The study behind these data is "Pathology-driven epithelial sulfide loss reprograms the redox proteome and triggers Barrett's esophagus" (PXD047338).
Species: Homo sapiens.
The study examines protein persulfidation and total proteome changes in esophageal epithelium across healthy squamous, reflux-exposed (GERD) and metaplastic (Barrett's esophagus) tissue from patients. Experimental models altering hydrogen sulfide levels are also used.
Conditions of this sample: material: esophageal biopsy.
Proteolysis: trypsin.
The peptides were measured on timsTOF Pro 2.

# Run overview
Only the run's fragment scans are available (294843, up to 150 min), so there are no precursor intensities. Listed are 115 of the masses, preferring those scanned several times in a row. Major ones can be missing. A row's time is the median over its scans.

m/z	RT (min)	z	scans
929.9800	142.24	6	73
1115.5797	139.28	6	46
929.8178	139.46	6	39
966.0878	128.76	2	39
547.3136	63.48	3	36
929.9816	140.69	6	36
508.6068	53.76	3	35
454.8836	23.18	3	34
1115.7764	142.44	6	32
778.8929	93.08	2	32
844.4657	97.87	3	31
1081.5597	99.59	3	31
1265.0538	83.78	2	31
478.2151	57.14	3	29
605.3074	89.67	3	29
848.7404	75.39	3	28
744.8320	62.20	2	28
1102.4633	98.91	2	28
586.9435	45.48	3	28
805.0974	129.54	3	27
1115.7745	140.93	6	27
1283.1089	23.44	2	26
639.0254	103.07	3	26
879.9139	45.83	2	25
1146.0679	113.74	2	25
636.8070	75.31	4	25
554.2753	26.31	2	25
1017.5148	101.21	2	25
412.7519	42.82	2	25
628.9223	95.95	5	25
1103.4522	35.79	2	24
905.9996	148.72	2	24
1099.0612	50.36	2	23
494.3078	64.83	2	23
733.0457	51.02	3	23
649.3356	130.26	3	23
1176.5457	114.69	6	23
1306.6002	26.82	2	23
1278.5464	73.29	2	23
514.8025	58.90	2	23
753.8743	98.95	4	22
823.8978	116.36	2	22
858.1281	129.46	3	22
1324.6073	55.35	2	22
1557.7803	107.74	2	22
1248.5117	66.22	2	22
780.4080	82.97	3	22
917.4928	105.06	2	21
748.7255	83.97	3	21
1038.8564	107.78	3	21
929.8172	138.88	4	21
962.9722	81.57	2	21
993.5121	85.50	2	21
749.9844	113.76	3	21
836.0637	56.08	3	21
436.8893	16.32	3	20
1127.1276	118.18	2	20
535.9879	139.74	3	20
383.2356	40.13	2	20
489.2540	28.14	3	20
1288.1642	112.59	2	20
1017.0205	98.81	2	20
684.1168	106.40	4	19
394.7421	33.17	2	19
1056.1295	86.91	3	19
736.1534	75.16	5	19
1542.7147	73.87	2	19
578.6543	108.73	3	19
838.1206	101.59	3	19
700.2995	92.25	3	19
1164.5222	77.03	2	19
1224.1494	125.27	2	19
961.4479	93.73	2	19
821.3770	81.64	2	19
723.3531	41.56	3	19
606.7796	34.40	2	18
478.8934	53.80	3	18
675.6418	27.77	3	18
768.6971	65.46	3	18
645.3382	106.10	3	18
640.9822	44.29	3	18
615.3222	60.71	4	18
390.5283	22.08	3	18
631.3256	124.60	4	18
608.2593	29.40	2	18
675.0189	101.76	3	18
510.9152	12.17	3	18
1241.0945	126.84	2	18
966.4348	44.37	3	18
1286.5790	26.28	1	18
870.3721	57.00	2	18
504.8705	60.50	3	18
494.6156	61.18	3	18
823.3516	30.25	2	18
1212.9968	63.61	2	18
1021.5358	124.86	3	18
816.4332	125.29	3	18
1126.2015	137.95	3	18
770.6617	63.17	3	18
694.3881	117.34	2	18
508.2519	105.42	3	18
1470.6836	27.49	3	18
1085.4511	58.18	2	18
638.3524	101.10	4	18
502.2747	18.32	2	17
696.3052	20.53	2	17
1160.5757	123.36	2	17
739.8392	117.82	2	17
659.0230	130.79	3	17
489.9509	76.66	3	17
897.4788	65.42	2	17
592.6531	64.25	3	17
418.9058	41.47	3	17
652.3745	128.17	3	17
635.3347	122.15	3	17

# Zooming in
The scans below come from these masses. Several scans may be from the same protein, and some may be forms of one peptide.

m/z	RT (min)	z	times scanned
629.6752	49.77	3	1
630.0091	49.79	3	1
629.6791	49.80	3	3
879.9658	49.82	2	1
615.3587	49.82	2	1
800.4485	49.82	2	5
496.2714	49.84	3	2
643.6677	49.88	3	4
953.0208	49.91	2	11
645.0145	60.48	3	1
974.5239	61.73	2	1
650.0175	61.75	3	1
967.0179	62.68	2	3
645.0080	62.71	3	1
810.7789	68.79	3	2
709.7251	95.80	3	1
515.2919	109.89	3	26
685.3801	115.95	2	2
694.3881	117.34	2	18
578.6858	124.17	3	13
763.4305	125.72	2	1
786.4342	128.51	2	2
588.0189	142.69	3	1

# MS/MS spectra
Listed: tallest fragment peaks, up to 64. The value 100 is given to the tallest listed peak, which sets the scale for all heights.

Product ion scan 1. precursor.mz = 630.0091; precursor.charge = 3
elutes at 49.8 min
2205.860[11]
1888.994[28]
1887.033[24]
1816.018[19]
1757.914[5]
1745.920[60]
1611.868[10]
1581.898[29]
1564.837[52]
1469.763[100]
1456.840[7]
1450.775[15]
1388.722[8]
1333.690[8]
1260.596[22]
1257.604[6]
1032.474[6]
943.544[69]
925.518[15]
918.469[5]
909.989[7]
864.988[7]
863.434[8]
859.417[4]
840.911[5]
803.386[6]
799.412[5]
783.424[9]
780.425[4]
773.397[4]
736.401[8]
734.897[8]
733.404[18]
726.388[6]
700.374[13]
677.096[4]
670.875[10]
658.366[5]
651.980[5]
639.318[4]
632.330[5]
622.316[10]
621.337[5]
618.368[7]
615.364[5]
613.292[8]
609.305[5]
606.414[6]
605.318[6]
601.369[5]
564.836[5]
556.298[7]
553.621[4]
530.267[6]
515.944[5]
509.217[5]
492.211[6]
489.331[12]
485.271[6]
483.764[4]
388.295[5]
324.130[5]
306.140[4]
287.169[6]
Assigned peaks: 287.169 [int(TGK)]; 306.140 [b3+]; 388.295 [y3+]; 489.331 [y4+]; 530.267 [b5+]; 564.836 [y10++]; 615.364 [y11++]; 670.875 [y12-H2O++]; 726.388 [y13-H2O++]; 733.404 [y6+]; 783.424 [y14-NH3++]; 925.518 [y8-H2O+]; 943.544 [y8+]; 1469.763 [y13+]; 1564.837 [y14-H2O+]; 1745.920 [y15+]
Top hit: AAYLQ(-nh3)ETGKPLDETLKK
Assignment confidence: 0.70
Also possible: another sequence or form (prob. 0.30)

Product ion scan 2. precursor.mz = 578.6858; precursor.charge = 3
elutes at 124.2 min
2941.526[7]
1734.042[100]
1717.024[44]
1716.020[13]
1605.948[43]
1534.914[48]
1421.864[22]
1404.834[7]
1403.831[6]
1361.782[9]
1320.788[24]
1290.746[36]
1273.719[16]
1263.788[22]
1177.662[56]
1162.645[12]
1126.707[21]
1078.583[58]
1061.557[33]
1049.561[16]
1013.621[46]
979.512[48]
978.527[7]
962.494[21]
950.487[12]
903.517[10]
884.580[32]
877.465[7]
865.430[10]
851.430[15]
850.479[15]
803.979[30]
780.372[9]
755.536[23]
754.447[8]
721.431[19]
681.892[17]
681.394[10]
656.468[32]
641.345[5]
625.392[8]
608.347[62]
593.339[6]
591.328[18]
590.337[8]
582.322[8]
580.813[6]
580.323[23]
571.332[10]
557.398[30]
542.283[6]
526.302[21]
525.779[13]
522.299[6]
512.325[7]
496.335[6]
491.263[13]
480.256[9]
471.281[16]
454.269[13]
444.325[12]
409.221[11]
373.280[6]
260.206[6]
Assigned peaks: 373.280 [y3+]; 409.221 [int(LTGH)]; 444.325 [y4+]; 454.269 [b5-NH3+]; 557.398 [y5+]; 580.323 [b11-H2O++]; 580.813 [b11-NH3++]; 590.337 [b6-H2O+]; 591.328 [b6-NH3+]; 608.347 [b6+]; 656.468 [y6+]; 681.394 [b13++]; 721.431 [b7+]; 755.536 [y7+]; 850.479 [b8+]; 884.580 [y8+]; 962.494 [b9-NH3+]; 979.512 [b9+]; 1013.621 [y9+]; 1061.557 [b10-NH3+]; 1078.583 [b10+]; 1126.707 [y10+]; 1177.662 [b11+]; 1263.788 [y11+]; 1273.719 [b12-NH3+]; 1290.746 [b12+]; 1320.788 [y12+]; 1361.782 [b13+]; 1403.831 [y13-H2O+]; 1404.834 [y13-NH3+]; 1421.864 [y13+]; 1534.914 [y14+]; 1605.948 [y15+]; 1734.042 [p+]
Top hit: KALTGHLEEVVLALLK
Assignment confidence: 0.99

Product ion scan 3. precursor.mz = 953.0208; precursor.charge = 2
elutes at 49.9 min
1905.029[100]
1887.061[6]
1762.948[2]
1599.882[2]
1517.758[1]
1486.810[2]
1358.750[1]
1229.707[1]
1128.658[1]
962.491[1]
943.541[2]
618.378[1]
Assigned peaks: 618.378 [y5+]; 943.541 [y8+]; 962.491 [b9+]; 1128.658 [y10+]; 1229.707 [y11+]; 1358.750 [y12+]; 1486.810 [y13+]; 1517.758 [b14+]; 1599.882 [y14+]; 1762.948 [y15+]; 1905.029 [p+]
Top hit: AAYLQETGKPLDETLKK
Assignment confidence: 0.90

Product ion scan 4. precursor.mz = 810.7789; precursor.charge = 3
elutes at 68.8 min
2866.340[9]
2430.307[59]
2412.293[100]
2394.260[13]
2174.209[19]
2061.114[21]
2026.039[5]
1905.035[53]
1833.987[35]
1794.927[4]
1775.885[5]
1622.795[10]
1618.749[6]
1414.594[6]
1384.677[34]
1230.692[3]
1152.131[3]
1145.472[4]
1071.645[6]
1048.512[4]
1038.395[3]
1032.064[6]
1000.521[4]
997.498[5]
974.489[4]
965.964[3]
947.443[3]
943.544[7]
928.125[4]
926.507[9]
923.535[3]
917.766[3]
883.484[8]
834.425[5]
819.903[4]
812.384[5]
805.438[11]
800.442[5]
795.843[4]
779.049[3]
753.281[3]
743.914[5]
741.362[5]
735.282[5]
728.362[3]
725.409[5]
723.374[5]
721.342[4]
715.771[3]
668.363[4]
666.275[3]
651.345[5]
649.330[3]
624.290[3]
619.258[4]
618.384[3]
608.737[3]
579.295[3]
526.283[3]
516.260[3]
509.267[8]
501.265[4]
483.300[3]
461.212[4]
Assigned peaks: 509.267 [b4-NH3+]; 618.384 [y5+]; 651.345 [b6-NH3+]; 668.363 [b6+]; 725.409 [y19+++]; 743.914 [y13++]; 800.442 [y14++]; 926.507 [b8-H2O+]; 943.544 [y8+]; 1071.645 [y9+]; 1794.927 [b16-H2O+]; 1833.987 [y16+]; 1905.035 [y17+]; 2026.039 [b18-NH3+]; 2061.114 [y18+]; 2174.209 [y19+]
Top hit: QQIK(fo)AAYLQETGKPLDETLKK
Assignment confidence: 0.70
Also possible: (fo)-QQIKAAYLQETGKPLDETLKK (prob. 0.15); another sequence or form (prob. 0.15)
The fragments leave the site open.

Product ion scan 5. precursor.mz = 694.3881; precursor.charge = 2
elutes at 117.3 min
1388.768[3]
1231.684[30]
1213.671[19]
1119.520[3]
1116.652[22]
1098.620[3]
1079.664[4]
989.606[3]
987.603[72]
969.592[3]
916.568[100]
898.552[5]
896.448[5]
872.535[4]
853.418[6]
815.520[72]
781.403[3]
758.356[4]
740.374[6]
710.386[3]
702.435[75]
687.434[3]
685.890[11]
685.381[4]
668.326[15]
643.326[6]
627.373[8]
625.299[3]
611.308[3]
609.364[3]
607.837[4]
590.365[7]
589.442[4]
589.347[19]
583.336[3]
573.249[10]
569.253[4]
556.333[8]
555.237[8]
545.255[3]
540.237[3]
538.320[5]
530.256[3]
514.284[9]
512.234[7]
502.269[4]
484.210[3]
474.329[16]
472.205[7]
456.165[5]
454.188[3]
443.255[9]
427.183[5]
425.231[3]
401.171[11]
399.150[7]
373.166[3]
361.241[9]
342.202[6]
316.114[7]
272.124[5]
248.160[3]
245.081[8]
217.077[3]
Assigned peaks: 248.160 [y2+]; 272.124 [b3+]; 316.114 [int(DEA)]; 342.202 [int(IID)]; 361.241 [y3+]; 401.171 [b4+]; 454.188 [b5-H2O+]; 472.205 [b5+]; 474.329 [y4+]; 545.255 [a6+]; 555.237 [b6-H2O+]; 573.249 [b6+]; 589.347 [y5+]; 607.837 [y11-NH3++]; 668.326 [b7-H2O+]; 685.381 [p-H2O++]; 702.435 [y6+]; 781.403 [b8-H2O+]; 815.520 [y7+]; 896.448 [b9-H2O+]; 898.552 [y8-H2O+]; 916.568 [y8+]; 969.592 [y9-H2O+]; 987.603 [y9+]; 1098.620 [y10-H2O+]; 1116.652 [y10+]; 1213.671 [y11-H2O+]; 1231.684 [y11+]
Top hit: GVDEATIIDILTK
Assignment confidence: 0.99

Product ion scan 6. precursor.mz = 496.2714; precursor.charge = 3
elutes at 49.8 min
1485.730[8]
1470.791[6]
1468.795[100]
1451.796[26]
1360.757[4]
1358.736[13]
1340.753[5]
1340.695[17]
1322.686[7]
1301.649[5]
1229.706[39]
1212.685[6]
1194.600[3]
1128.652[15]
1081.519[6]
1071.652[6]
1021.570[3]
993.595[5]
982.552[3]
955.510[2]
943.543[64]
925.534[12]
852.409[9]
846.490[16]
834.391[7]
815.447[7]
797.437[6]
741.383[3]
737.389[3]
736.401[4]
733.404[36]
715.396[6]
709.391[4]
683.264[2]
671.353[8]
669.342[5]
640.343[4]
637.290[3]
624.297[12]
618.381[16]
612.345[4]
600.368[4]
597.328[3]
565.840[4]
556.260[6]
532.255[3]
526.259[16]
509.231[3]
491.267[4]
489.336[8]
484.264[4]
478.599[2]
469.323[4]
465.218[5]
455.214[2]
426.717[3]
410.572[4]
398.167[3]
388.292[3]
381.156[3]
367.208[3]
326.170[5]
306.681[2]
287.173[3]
Compared with scan 3, this peptide measures about 418.23 Da lighter. Shared peaks include that scan's y5+, y8+, y10+, y11+ and y12+.
Assigned peaks: 287.173 [int(TGK)]; 326.170 [int(PLD)]; 367.208 [y6++]; 388.292 [y3+]; 398.167 [b4-H2O+]; 410.572 [y11+++]; 426.717 [b8-NH3++]; 455.214 [int(PLDE)]; 489.336 [y4+]; 526.259 [b5-H2O+]; 556.260 [int(PLDET)]; 600.368 [y5-H2O+]; 618.381 [y5+]; 624.297 [b6-NH3+]; 669.342 [int(PLDETL)]; 715.396 [y6-H2O+]; 733.404 [y6+]; 736.401 [b7-H2O+]; 737.389 [b7-NH3+]; 846.490 [y7+]; 852.409 [b8-NH3+]; 925.534 [y8-H2O+]; 943.543 [y8+]; 1071.652 [y9+]; 1081.519 [b10-H2O+]; 1128.652 [y10+]; 1194.600 [b11-H2O+]; 1212.685 [y11-NH3+]; 1229.706 [y11+]; 1322.686 [b12-H2O+]; 1340.695 [b12+]; 1340.753 [y12-H2O+]; 1358.736 [y12+]
Top hit: QETGKPLDETLKK
Assignment confidence: 0.99

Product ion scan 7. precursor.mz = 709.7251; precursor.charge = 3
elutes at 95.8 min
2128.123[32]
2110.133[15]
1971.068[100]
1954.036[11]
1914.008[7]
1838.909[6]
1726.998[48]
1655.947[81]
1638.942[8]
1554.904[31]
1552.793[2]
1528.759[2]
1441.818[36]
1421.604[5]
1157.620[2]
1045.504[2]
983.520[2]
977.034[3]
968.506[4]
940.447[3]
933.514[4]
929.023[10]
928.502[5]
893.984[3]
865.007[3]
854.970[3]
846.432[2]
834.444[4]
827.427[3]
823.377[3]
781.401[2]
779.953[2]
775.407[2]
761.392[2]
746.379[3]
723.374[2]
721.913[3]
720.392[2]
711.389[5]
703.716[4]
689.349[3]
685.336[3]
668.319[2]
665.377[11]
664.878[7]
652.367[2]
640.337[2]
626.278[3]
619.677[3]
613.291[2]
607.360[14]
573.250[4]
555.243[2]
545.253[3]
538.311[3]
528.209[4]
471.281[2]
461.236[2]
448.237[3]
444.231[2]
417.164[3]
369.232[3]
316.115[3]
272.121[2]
Compared with scan 5, the neutral mass is about 739.39 Da heavier. The peaks in common include that scan's b3+ and b6+. Shifted by that mass: that scan's y6+ to 1441.818 (y12+ here), y7+ to 1554.904 (y13+ here), y8+ to 1655.947 (y14+ here), y9+ to 1726.998 (y15+ here), y11+ to 1971.068 (y17+ here).
Assigned peaks: 272.121 [b3+]; 316.115 [int(DEA)]; 417.164 [int(DEAT)]; 545.253 [a6+]; 555.243 [b6-H2O+]; 573.250 [b6+]; 607.360 [y10++]; 664.878 [y11++]; 665.377 [y11++ isotope]; 668.319 [b7-H2O+]; 703.716 [p-H2O+++]; 781.401 [b8-H2O+]; 968.506 [b18-NH3++]; 977.034 [b18++]; 1441.818 [y12+]; 1554.904 [y13+]; 1638.942 [y14-NH3+]; 1655.947 [y14+]; 1726.998 [y15+]; 1954.036 [y17-NH3+]; 1971.068 [y17+]
Top hit: GVDEATIIDILTKRNNAQR
Assignment confidence: 0.99

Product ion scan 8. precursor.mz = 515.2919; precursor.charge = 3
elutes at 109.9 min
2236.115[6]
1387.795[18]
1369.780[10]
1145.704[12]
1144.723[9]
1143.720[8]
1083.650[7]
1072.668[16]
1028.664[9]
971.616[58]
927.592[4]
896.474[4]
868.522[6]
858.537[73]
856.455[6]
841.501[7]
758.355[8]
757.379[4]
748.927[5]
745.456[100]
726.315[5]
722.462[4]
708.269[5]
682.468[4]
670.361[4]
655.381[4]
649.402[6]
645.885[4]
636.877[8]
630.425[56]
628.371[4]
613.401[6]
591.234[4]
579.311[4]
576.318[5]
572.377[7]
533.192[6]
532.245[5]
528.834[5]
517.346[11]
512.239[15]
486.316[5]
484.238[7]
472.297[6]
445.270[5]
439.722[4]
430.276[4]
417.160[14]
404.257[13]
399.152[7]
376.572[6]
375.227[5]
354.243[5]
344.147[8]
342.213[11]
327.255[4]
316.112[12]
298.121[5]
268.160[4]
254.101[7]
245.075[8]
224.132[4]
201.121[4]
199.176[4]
Against scan 5, the neutral mass is about 156.09 Da heavier. Moved by the same mass: scan 5's y2+ to 404.257 (y3+ here), y3+ to 517.346 (y4+ here), y4+ to 630.425 (y5+ here), y5+ to 745.456 (y6+ here), y6+ to 858.537 (y7+ here).
Assigned peaks: 245.075 [int(DE)]; 316.112 [int(DEA)]; 344.147 [int(VDE)]; 404.257 [y3+]; 417.160 [int(DEAT)]; 486.316 [y8++]; 517.346 [y4+]; 613.401 [y5-NH3+]; 628.371 [y11-NH3++]; 630.425 [y5+]; 636.877 [y11++]; 745.456 [y6+]; 841.501 [y7-NH3+]; 858.537 [y7+]; 971.616 [y8+]; 1072.668 [y9+]; 1143.720 [y10+]; 1144.723 [y10+ isotope]; 1369.780 [b13+]; 1387.795 [y12+]
Top hit: GVDEATIIDILTKR
Assignment confidence: 0.99

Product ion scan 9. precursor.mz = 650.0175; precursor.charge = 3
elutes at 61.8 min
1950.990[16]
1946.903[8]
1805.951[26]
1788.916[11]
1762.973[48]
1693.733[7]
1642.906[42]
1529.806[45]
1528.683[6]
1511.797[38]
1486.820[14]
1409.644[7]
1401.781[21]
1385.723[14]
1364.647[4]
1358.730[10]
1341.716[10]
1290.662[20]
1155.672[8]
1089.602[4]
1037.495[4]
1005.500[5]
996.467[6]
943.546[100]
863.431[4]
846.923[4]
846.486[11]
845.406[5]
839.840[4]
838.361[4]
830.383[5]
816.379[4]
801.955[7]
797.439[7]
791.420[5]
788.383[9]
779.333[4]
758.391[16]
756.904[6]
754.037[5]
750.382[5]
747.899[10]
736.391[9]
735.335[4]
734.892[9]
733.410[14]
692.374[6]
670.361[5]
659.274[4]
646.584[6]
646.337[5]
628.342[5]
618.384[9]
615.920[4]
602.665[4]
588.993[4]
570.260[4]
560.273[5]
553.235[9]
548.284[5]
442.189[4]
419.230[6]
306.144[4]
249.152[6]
Relative to scan 3, this peptide measures about 43.00 Da heavier. Shared peaks include scan 3's y5+ and y8+. Shifted by that mass: that scan's b9+ to 1005.500, y12+ to 1401.781, y13+ to 1529.806, y14+ to 1642.906, y15+ to 1805.951.
Assigned peaks: 306.144 [b3+]; 419.230 [b4+]; 618.384 [y5+]; 628.342 [y11-NH3++]; 692.374 [y12-H2O++]; 733.410 [y6+]; 756.904 [y13-NH3++]; 816.379 [b8-H2O+]; 846.486 [y7+]; 943.546 [y8+]; 1005.500 [b9+]; 1401.781 [y12+]; 1511.797 [y13-H2O+]; 1529.806 [y13+]; 1642.906 [y14+]; 1788.916 [y15-NH3+]; 1805.951 [y15+]
Top hit: AAYLQETGK(carb)PLDETLKK
Assignment confidence: 0.85
Also possible: another sequence or form (prob. 0.15)

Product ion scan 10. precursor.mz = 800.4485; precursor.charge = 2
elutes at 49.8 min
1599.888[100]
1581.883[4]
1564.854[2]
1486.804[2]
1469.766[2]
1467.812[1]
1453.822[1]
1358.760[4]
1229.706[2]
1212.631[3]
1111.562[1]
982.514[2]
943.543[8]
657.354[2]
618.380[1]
Relative to scan 6, the neutral mass is about 113.09 Da heavier. Recurring here: scan 6's y5+, y8+, y11+ and y12+.
Assigned peaks: 618.380 [y5+]; 657.354 [b6+]; 943.543 [y8+]; 982.514 [b9+]; 1111.562 [b10+]; 1229.706 [y11+]; 1358.760 [y12+]; 1469.766 [y13-NH3+]; 1486.804 [y13+]; 1599.888 [p+]
Top hit: LQETGKPLDETLKK
Assignment confidence: 0.99

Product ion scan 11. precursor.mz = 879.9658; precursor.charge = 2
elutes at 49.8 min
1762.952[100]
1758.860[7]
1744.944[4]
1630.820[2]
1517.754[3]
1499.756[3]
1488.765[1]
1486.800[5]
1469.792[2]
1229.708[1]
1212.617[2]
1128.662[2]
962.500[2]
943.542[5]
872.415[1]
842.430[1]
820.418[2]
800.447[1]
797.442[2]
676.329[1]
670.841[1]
Assigned peaks: no assignments
Top hit: none found

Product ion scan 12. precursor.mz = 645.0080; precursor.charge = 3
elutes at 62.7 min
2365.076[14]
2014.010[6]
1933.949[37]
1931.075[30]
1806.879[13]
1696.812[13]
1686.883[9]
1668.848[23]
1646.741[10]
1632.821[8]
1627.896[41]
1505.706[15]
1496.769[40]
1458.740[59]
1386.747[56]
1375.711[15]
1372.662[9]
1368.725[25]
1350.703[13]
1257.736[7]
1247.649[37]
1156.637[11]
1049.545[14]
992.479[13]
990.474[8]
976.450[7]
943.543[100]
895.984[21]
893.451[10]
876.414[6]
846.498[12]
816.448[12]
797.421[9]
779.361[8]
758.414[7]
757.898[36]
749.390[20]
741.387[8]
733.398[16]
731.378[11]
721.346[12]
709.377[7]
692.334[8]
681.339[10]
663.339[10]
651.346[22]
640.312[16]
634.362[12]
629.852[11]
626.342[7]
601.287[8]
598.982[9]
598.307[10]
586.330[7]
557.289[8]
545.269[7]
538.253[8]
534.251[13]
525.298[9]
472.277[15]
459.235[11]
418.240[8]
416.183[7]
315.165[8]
Against scan 3, the neutral mass is about 27.98 Da heavier. Shared peaks include that scan's y8+. Shifted by that mass: that scan's b9+ to 990.474, y10+ to 1156.637, y12+ to 1386.747.
Assigned peaks: 315.165 [int(TGK(fo))]; 472.277 [y8++]; 534.251 [int(YLQE)]; 733.398 [y6+]; 749.390 [y13-NH3++]; 757.898 [y13++]; 846.498 [y7+]; 895.984 [y15++]; 943.543 [y8+]; 990.474 [b9+]; 1156.637 [y10+]; 1368.725 [y12-H2O+]; 1386.747 [y12+]; 1496.769 [y13-H2O+]; 1627.896 [y14+]
Top hit: AAYLQETGK(fo)PLDETLKK
Assignment confidence: 0.85
Also possible: another sequence or form (prob. 0.15)

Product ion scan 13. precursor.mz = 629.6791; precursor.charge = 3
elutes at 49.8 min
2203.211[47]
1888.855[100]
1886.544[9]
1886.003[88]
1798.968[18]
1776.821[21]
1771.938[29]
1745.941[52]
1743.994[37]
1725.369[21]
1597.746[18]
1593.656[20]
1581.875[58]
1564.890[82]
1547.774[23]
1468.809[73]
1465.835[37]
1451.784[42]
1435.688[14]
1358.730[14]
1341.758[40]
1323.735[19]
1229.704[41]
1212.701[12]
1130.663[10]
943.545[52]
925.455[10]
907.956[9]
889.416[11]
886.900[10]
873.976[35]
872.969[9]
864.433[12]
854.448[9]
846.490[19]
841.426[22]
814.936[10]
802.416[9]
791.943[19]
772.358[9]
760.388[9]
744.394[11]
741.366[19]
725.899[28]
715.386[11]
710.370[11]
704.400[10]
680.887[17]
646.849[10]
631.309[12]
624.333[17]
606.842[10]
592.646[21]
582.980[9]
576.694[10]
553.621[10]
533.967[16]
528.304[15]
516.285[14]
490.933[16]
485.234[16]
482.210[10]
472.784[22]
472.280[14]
Assigned peaks: 472.280 [y8++]; 606.842 [y11-NH3++]; 715.386 [y6-H2O+]; 725.899 [y13-H2O++]; 741.366 [b7-H2O+]; 846.490 [y7+]; 872.969 [y15++]; 943.545 [y8+]; 1229.704 [y11+]; 1451.784 [y13-NH3+]; 1468.809 [y13+]; 1581.875 [y14+]; 1798.968 [y16-NH3+]
Top hit: AAYLQE(-h2o)TGKPLDETLKK
Assignment confidence: 0.30
Also possible: another sequence or form (prob. 0.70)

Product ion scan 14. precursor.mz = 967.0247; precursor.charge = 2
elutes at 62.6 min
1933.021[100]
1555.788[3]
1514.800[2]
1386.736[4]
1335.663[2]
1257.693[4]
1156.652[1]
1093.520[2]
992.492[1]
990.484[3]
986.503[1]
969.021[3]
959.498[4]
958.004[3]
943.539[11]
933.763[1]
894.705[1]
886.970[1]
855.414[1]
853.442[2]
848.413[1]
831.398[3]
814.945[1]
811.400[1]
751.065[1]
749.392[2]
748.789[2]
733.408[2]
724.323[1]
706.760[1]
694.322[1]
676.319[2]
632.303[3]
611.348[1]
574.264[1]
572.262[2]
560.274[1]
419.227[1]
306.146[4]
Assigned peaks: 306.146 [b3+]; 419.227 [b4+]; 676.319 [b6+]; 733.408 [y6+]; 749.392 [y13-NH3++]; 886.970 [y15-H2O++]; 943.539 [y8+]; 958.004 [p-H2O++]; 990.484 [b9+]; 1156.652 [y10+]; 1257.693 [y11+]; 1386.736 [y12+]; 1514.800 [y13+]; 1933.021 [p+]
Top hit: AAYLQETGK(fo)PLDETLKK
Assignment confidence: 0.40
Also possible: another sequence or form (prob. 0.60)

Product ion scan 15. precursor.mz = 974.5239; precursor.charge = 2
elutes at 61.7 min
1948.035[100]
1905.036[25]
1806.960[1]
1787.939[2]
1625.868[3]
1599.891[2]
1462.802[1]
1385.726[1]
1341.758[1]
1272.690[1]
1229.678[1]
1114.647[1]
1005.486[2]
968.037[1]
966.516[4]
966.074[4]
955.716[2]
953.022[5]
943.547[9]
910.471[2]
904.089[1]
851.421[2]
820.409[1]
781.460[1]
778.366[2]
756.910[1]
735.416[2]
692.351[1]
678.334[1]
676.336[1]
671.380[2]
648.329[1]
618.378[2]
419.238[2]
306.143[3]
Assigned peaks: 306.143 [b3+]; 618.378 [y5+]; 648.329 [a6+]; 676.336 [b6+]; 756.910 [y13-NH3++]; 943.547 [y8+]; 1005.486 [b9+]; 1114.647 [y9+]; 1625.868 [y14-NH3+]; 1787.939 [y15-H2O+]; 1948.035 [p+]
Top hit: AAYLQETGK(carb)PLDETLKK
Assignment confidence: 0.40
Also possible: another sequence or form (prob. 0.60)

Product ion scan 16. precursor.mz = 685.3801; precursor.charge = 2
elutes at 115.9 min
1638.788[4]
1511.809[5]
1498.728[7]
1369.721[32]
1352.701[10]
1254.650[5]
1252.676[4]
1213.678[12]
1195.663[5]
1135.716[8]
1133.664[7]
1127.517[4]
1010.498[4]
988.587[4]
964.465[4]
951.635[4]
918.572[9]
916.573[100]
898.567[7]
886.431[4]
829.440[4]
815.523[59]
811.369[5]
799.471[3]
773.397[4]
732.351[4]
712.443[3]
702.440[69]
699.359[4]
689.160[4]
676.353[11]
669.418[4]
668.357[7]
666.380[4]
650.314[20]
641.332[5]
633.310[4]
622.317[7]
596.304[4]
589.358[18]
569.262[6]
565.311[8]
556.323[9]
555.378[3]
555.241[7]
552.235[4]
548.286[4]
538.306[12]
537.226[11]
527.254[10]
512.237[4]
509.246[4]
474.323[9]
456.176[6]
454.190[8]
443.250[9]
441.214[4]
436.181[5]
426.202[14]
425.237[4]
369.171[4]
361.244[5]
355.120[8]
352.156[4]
Against scan 5, this peptide measures about 18.02 Da lighter. Shared peaks include scan 5's y3+, y4+, y5+, y6+, y7+ and y8+. Moved by the same mass: scan 5's b5+ to 454.190, b6+ to 555.241, y11+ to 1213.678.
Assigned peaks: 361.244 [y3+]; 436.181 [b5-H2O+]; 443.250 [int(TIID)]; 454.190 [b5+]; 474.323 [y4+]; 537.226 [b6-H2O+]; 555.241 [b6+]; 589.358 [y5+]; 650.314 [b7-H2O+]; 702.440 [y6+]; 815.523 [y7+]; 898.567 [y8-H2O+]; 916.573 [y8+]; 1195.663 [y11-H2O+]; 1213.678 [y11+]
Top hit: GVD(-h2o)EATIIDILTK
Assignment confidence: 0.55
Also possible: GVDE(-h2o)ATIIDILTK (prob. 0.30)
The fragments leave the site open.

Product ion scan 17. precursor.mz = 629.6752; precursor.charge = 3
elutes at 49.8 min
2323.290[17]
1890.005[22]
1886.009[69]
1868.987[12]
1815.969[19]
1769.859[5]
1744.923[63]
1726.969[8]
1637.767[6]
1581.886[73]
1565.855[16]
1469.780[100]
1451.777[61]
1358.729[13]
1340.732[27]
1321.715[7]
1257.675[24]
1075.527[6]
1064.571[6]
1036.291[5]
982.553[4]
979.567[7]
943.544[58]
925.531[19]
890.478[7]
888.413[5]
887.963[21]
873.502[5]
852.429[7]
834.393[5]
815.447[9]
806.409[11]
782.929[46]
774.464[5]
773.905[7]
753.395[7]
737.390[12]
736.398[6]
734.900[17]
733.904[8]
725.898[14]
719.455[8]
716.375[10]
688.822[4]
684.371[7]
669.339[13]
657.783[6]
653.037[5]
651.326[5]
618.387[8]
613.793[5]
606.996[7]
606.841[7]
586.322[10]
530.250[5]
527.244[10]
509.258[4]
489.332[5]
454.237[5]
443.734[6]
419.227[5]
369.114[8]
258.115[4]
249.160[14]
Assigned peaks: 419.227 [b4+]; 489.332 [y4+]; 530.250 [b5-NH3+]; 618.387 [y5+]; 669.339 [int(PLDETL)]; 716.375 [y6-NH3+]; 725.898 [y13-H2O++]; 734.900 [y13++]; 782.929 [y14-NH3++]; 925.531 [y8-H2O+]; 943.544 [y8+]; 1340.732 [y12+]; 1451.777 [y13-NH3+]; 1581.886 [y14+]; 1744.923 [y15+]; 1815.969 [y16+]
Top hit: AAYLQET(-h2o)GKPLDETLKK
Assignment confidence: 0.45
Also possible: AAYLQE(-h2o)TGKPLDETLKK (prob. 0.25); AAYLQETGKPLD(-h2o)ETLKK (prob. 0.05); another sequence or form (prob. 0.25)
The fragments leave the site open.

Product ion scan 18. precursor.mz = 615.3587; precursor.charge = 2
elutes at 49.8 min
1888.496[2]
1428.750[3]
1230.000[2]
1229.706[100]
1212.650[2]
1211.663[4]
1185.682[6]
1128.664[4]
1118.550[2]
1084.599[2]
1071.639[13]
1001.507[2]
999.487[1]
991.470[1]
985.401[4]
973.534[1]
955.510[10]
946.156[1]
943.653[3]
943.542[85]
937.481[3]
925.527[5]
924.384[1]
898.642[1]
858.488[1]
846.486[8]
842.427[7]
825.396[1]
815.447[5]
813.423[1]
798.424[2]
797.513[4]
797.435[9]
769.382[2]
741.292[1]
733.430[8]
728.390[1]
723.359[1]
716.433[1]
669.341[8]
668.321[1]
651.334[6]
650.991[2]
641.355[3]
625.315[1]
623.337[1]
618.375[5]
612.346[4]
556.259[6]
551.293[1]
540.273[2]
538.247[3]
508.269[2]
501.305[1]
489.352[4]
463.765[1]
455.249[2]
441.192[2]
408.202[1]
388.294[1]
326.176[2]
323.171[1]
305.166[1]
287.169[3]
Against scan 6, this peptide measures about 257.09 Da lighter. Shared peaks include scan 6's y3+, y5+, y7+, y8+, y9+ and y10+.
Assigned peaks: 287.169 [b3+]; 388.294 [y3+]; 463.765 [y8-NH3++]; 556.259 [int(PLDET)]; 612.346 [b6+]; 618.375 [y5+]; 669.341 [int(PLDETL)]; 723.359 [b7-H2O+]; 825.396 [b8-NH3+]; 842.427 [b8+]; 846.486 [y7+]; 925.527 [y8-H2O+]; 937.481 [b9-H2O+]; 943.542 [y8+]; 955.510 [b9+]; 1071.639 [y9+]; 1128.664 [y10+]; 1229.706 [p+]
Top hit: TGKPLDETLKK
Assignment confidence: 0.99

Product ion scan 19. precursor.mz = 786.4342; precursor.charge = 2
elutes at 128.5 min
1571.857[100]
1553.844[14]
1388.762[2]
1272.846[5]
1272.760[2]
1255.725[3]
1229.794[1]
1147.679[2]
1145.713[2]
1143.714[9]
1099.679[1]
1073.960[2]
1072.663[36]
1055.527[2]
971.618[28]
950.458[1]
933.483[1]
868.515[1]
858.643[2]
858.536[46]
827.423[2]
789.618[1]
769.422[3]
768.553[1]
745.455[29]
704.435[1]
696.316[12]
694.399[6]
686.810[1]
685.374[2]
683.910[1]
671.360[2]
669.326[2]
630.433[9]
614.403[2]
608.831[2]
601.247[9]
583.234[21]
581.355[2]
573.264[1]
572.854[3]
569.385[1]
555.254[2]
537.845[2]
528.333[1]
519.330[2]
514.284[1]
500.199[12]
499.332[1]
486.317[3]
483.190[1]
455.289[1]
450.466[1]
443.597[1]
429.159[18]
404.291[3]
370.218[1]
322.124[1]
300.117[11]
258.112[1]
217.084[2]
Against scan 8, the neutral mass is about 28.00 Da heavier. Shared peaks include scan 8's y5+, y6+, y7+, y8+, y8++, y9+ and y10+.
Assigned peaks: 300.117 [b3+]; 429.159 [b4+]; 455.289 [int(IIDI)]; 486.317 [y8++]; 499.332 [y4-H2O+]; 500.199 [b5+]; 528.333 [y9-NH3++]; 583.234 [b6-H2O+]; 601.247 [b6+]; 630.433 [y5+]; 694.399 [y12++]; 696.316 [b7-H2O+]; 745.455 [y6+]; 827.423 [b8+]; 858.536 [y7+]; 971.618 [y8+]; 1055.527 [b10+]; 1072.663 [y9+]; 1143.714 [y10+]; 1255.725 [y11-NH3+]; 1272.760 [y11+]; 1571.857 [p+]
Top hit: (fo)-GVDEATIIDILTKR
Assignment confidence: 0.90

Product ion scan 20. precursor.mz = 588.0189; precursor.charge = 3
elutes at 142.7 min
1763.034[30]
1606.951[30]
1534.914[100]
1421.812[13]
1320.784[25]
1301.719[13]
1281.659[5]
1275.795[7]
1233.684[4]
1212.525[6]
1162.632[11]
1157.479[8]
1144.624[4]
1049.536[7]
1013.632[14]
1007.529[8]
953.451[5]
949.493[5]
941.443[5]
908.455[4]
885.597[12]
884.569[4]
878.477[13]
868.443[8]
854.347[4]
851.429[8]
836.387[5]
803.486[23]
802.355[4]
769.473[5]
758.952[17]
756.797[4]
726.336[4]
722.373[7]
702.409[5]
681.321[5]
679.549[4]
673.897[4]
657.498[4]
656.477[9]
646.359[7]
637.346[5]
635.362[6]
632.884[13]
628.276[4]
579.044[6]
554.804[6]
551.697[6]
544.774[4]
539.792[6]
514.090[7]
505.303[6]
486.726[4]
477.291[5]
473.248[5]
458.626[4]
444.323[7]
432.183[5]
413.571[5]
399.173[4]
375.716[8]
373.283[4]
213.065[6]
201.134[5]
Against scan 2, this peptide measures about 28.00 Da heavier. The peaks in common include that scan's y3+, y4+, y6+, y8+, y9+, y12+ and y14+. Moved by the same mass: that scan's b8+ to 878.477, b9+ to 1007.529.
Assigned peaks: 373.283 [y3+]; 444.323 [y4+]; 656.477 [y6+]; 702.409 [y13-H2O++]; 758.952 [y14-H2O++]; 803.486 [y15++]; 878.477 [b8+]; 884.569 [y8+]; 1007.529 [b9+]; 1013.632 [y9+]; 1301.719 [b12-NH3+]; 1320.784 [y12+]; 1421.812 [y13+]; 1534.914 [y14+]
Top hit: K(fo)ALTGHLEEVVLALLK
Assignment confidence: 0.90

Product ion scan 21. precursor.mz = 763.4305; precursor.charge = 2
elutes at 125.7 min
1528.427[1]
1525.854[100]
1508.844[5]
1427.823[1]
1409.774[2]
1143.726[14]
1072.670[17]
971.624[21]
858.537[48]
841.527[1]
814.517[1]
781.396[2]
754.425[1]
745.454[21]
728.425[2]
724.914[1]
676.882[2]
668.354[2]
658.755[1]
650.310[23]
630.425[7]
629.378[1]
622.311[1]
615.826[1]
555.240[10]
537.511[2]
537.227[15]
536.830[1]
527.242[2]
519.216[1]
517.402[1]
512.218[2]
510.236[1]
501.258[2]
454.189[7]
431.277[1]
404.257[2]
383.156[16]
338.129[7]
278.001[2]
Against scan 8, the neutral mass is about 18.01 Da lighter. The peaks in common include scan 8's y3+, y5+, y6+, y7+, y8+, y9+ and y10+.
Assigned peaks: 383.156 [b4+]; 404.257 [y3+]; 454.189 [b5+]; 527.242 [a6+]; 536.830 [y9++]; 537.227 [b6-H2O+]; 555.240 [b6+]; 630.425 [y5+]; 650.310 [b7-H2O+]; 676.882 [y12-NH3++]; 728.425 [y6-NH3+]; 745.454 [y6+]; 754.425 [p-H2O++]; 781.396 [b8+]; 841.527 [y7-NH3+]; 858.537 [y7+]; 971.624 [y8+]; 1072.670 [y9+]; 1143.726 [y10+]; 1525.854 [p+]
Top hit: GVD(-h2o)EATIIDILTKR
Assignment confidence: 0.55
Also possible: GVDE(-h2o)ATIIDILTKR (prob. 0.30)
The fragments leave the site open.

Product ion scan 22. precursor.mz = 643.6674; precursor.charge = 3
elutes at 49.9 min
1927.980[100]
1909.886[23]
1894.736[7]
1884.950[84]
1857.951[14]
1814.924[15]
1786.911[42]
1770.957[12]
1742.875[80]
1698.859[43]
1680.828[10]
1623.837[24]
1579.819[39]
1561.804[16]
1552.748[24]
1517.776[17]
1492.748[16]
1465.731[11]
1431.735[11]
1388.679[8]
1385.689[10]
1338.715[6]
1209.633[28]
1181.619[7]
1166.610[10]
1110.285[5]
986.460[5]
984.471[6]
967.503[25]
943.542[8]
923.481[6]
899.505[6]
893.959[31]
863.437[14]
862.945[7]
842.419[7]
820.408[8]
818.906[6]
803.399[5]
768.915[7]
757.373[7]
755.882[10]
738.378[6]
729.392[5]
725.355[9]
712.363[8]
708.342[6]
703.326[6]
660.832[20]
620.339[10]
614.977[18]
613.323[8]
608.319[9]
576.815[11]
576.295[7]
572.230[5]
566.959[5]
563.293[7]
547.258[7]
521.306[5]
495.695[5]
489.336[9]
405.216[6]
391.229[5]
Relative to scan 3, this peptide measures about 23.95 Da heavier. Moved by the same mass: scan 3's y8+ to 967.503, y14+ to 1623.837, y15+ to 1786.911.
Assigned peaks: 489.336 [y4+]; 576.815 [y10++]; 755.882 [y13++]; 757.373 [y6+]; 818.906 [b15-H2O++]; 893.959 [y15++]; 967.503 [y8+]; 1492.748 [y13-H2O+]; 1623.837 [y14+]; 1786.911 [y15+]; 1857.951 [y16+]
Top hit: AAYLQETGKPLDETLKK, carrying an aluminium ion in place of three protons (+23.958 Da) at an undetermined site
Assignment confidence: 0.90

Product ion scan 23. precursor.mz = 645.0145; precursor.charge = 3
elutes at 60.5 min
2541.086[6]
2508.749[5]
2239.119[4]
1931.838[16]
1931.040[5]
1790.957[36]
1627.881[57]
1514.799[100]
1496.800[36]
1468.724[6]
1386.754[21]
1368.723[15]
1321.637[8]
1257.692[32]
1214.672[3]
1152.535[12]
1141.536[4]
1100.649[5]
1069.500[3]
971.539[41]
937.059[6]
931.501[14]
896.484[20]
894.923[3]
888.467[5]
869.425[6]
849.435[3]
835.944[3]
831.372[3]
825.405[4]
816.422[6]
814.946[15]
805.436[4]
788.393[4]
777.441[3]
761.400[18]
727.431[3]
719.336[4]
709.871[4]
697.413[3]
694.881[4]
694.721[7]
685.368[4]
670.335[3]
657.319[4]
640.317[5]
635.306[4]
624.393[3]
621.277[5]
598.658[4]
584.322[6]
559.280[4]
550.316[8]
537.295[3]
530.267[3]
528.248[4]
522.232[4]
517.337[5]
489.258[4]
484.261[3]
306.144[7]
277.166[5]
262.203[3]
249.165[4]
Against scan 3, this peptide measures about 27.99 Da heavier. Shifted by that mass: that scan's y8+ to 971.539, y11+ to 1257.692, y12+ to 1386.754, y13+ to 1514.799, y14+ to 1627.881.
Assigned peaks: 306.144 [b3+]; 517.337 [y4+]; 530.267 [b10++]; 550.316 [y9++]; 685.368 [y12-NH3++]; 761.400 [y6+]; 805.436 [y14-H2O++]; 931.501 [y16++]; 971.539 [y8+]; 1257.692 [y11+]; 1368.723 [y12-H2O+]; 1386.754 [y12+]; 1496.800 [y13-H2O+]; 1514.799 [y13+]; 1627.881 [y14+]; 1790.957 [y15+]
Top hit: AAYLQETGKPLDETLK(fo)K
Assignment confidence: 0.80
Also possible: another sequence or form (prob. 0.20)

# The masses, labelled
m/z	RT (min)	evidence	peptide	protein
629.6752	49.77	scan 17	AAYLQET(-h2o)GKPLDETLKK (only a guess)	ANXA1, if the peptide is right
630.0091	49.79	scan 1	AAYLQ(-nh3)ETGKPLDETLKK (uncertain)	ANXA1, if the peptide is right
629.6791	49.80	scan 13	AAYLQE(-h2o)TGKPLDETLKK (only a guess)	ANXA1, if the peptide is right
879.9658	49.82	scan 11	unassigned	-
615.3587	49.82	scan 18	TGKPLDETLKK	ANXA1
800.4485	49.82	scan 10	LQETGKPLDETLKK	ANXA1
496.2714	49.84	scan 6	QETGKPLDETLKK	ANXA1
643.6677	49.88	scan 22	AAYLQETGKPLDETLKK with an aluminium ion in place of three protons (+23.958 Da); the site is not settled	ANXA1
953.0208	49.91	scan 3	AAYLQETGKPLDETLKK	ANXA1
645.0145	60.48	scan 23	AAYLQETGKPLDETLK(fo)K (uncertain)	ANXA1, if the peptide is right
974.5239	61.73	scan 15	AAYLQETGK(carb)PLDETLKK (only a guess)	ANXA1, if the peptide is right
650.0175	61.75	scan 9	AAYLQETGK(carb)PLDETLKK	ANXA1
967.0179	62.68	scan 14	AAYLQETGK(fo)PLDETLKK (only a guess)	ANXA1, if the peptide is right
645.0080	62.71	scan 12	AAYLQETGK(fo)PLDETLKK	ANXA1
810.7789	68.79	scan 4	QQIK(fo)AAYLQETGKPLDETLKK (site uncertain)	ANXA1
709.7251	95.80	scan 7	GVDEATIIDILTKRNNAQR	ANXA1
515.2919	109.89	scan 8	GVDEATIIDILTKR	ANXA1
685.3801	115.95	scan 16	GVD(-h2o)EATIIDILTK (site uncertain)	ANXA1
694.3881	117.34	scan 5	GVDEATIIDILTK	ANXA1
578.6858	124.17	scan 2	KALTGHLEEVVLALLK	ANXA1
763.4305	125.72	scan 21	GVD(-h2o)EATIIDILTKR (site uncertain)	ANXA1
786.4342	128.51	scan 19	(fo)-GVDEATIIDILTKR	ANXA1
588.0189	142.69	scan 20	K(fo)ALTGHLEEVVLALLK	ANXA1

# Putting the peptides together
- Scans 2, 3, 4, 5, 6, 7, 8, 9, 10, 12, 16, 18, 19, 20, 21 and 22: 9 peptides of Annexin A1 (ANXA1, P04083). These scans cover residues 59-113 of its 346 residues. Scans 1, 13, 14, 15, 17 and 23 may belong here too.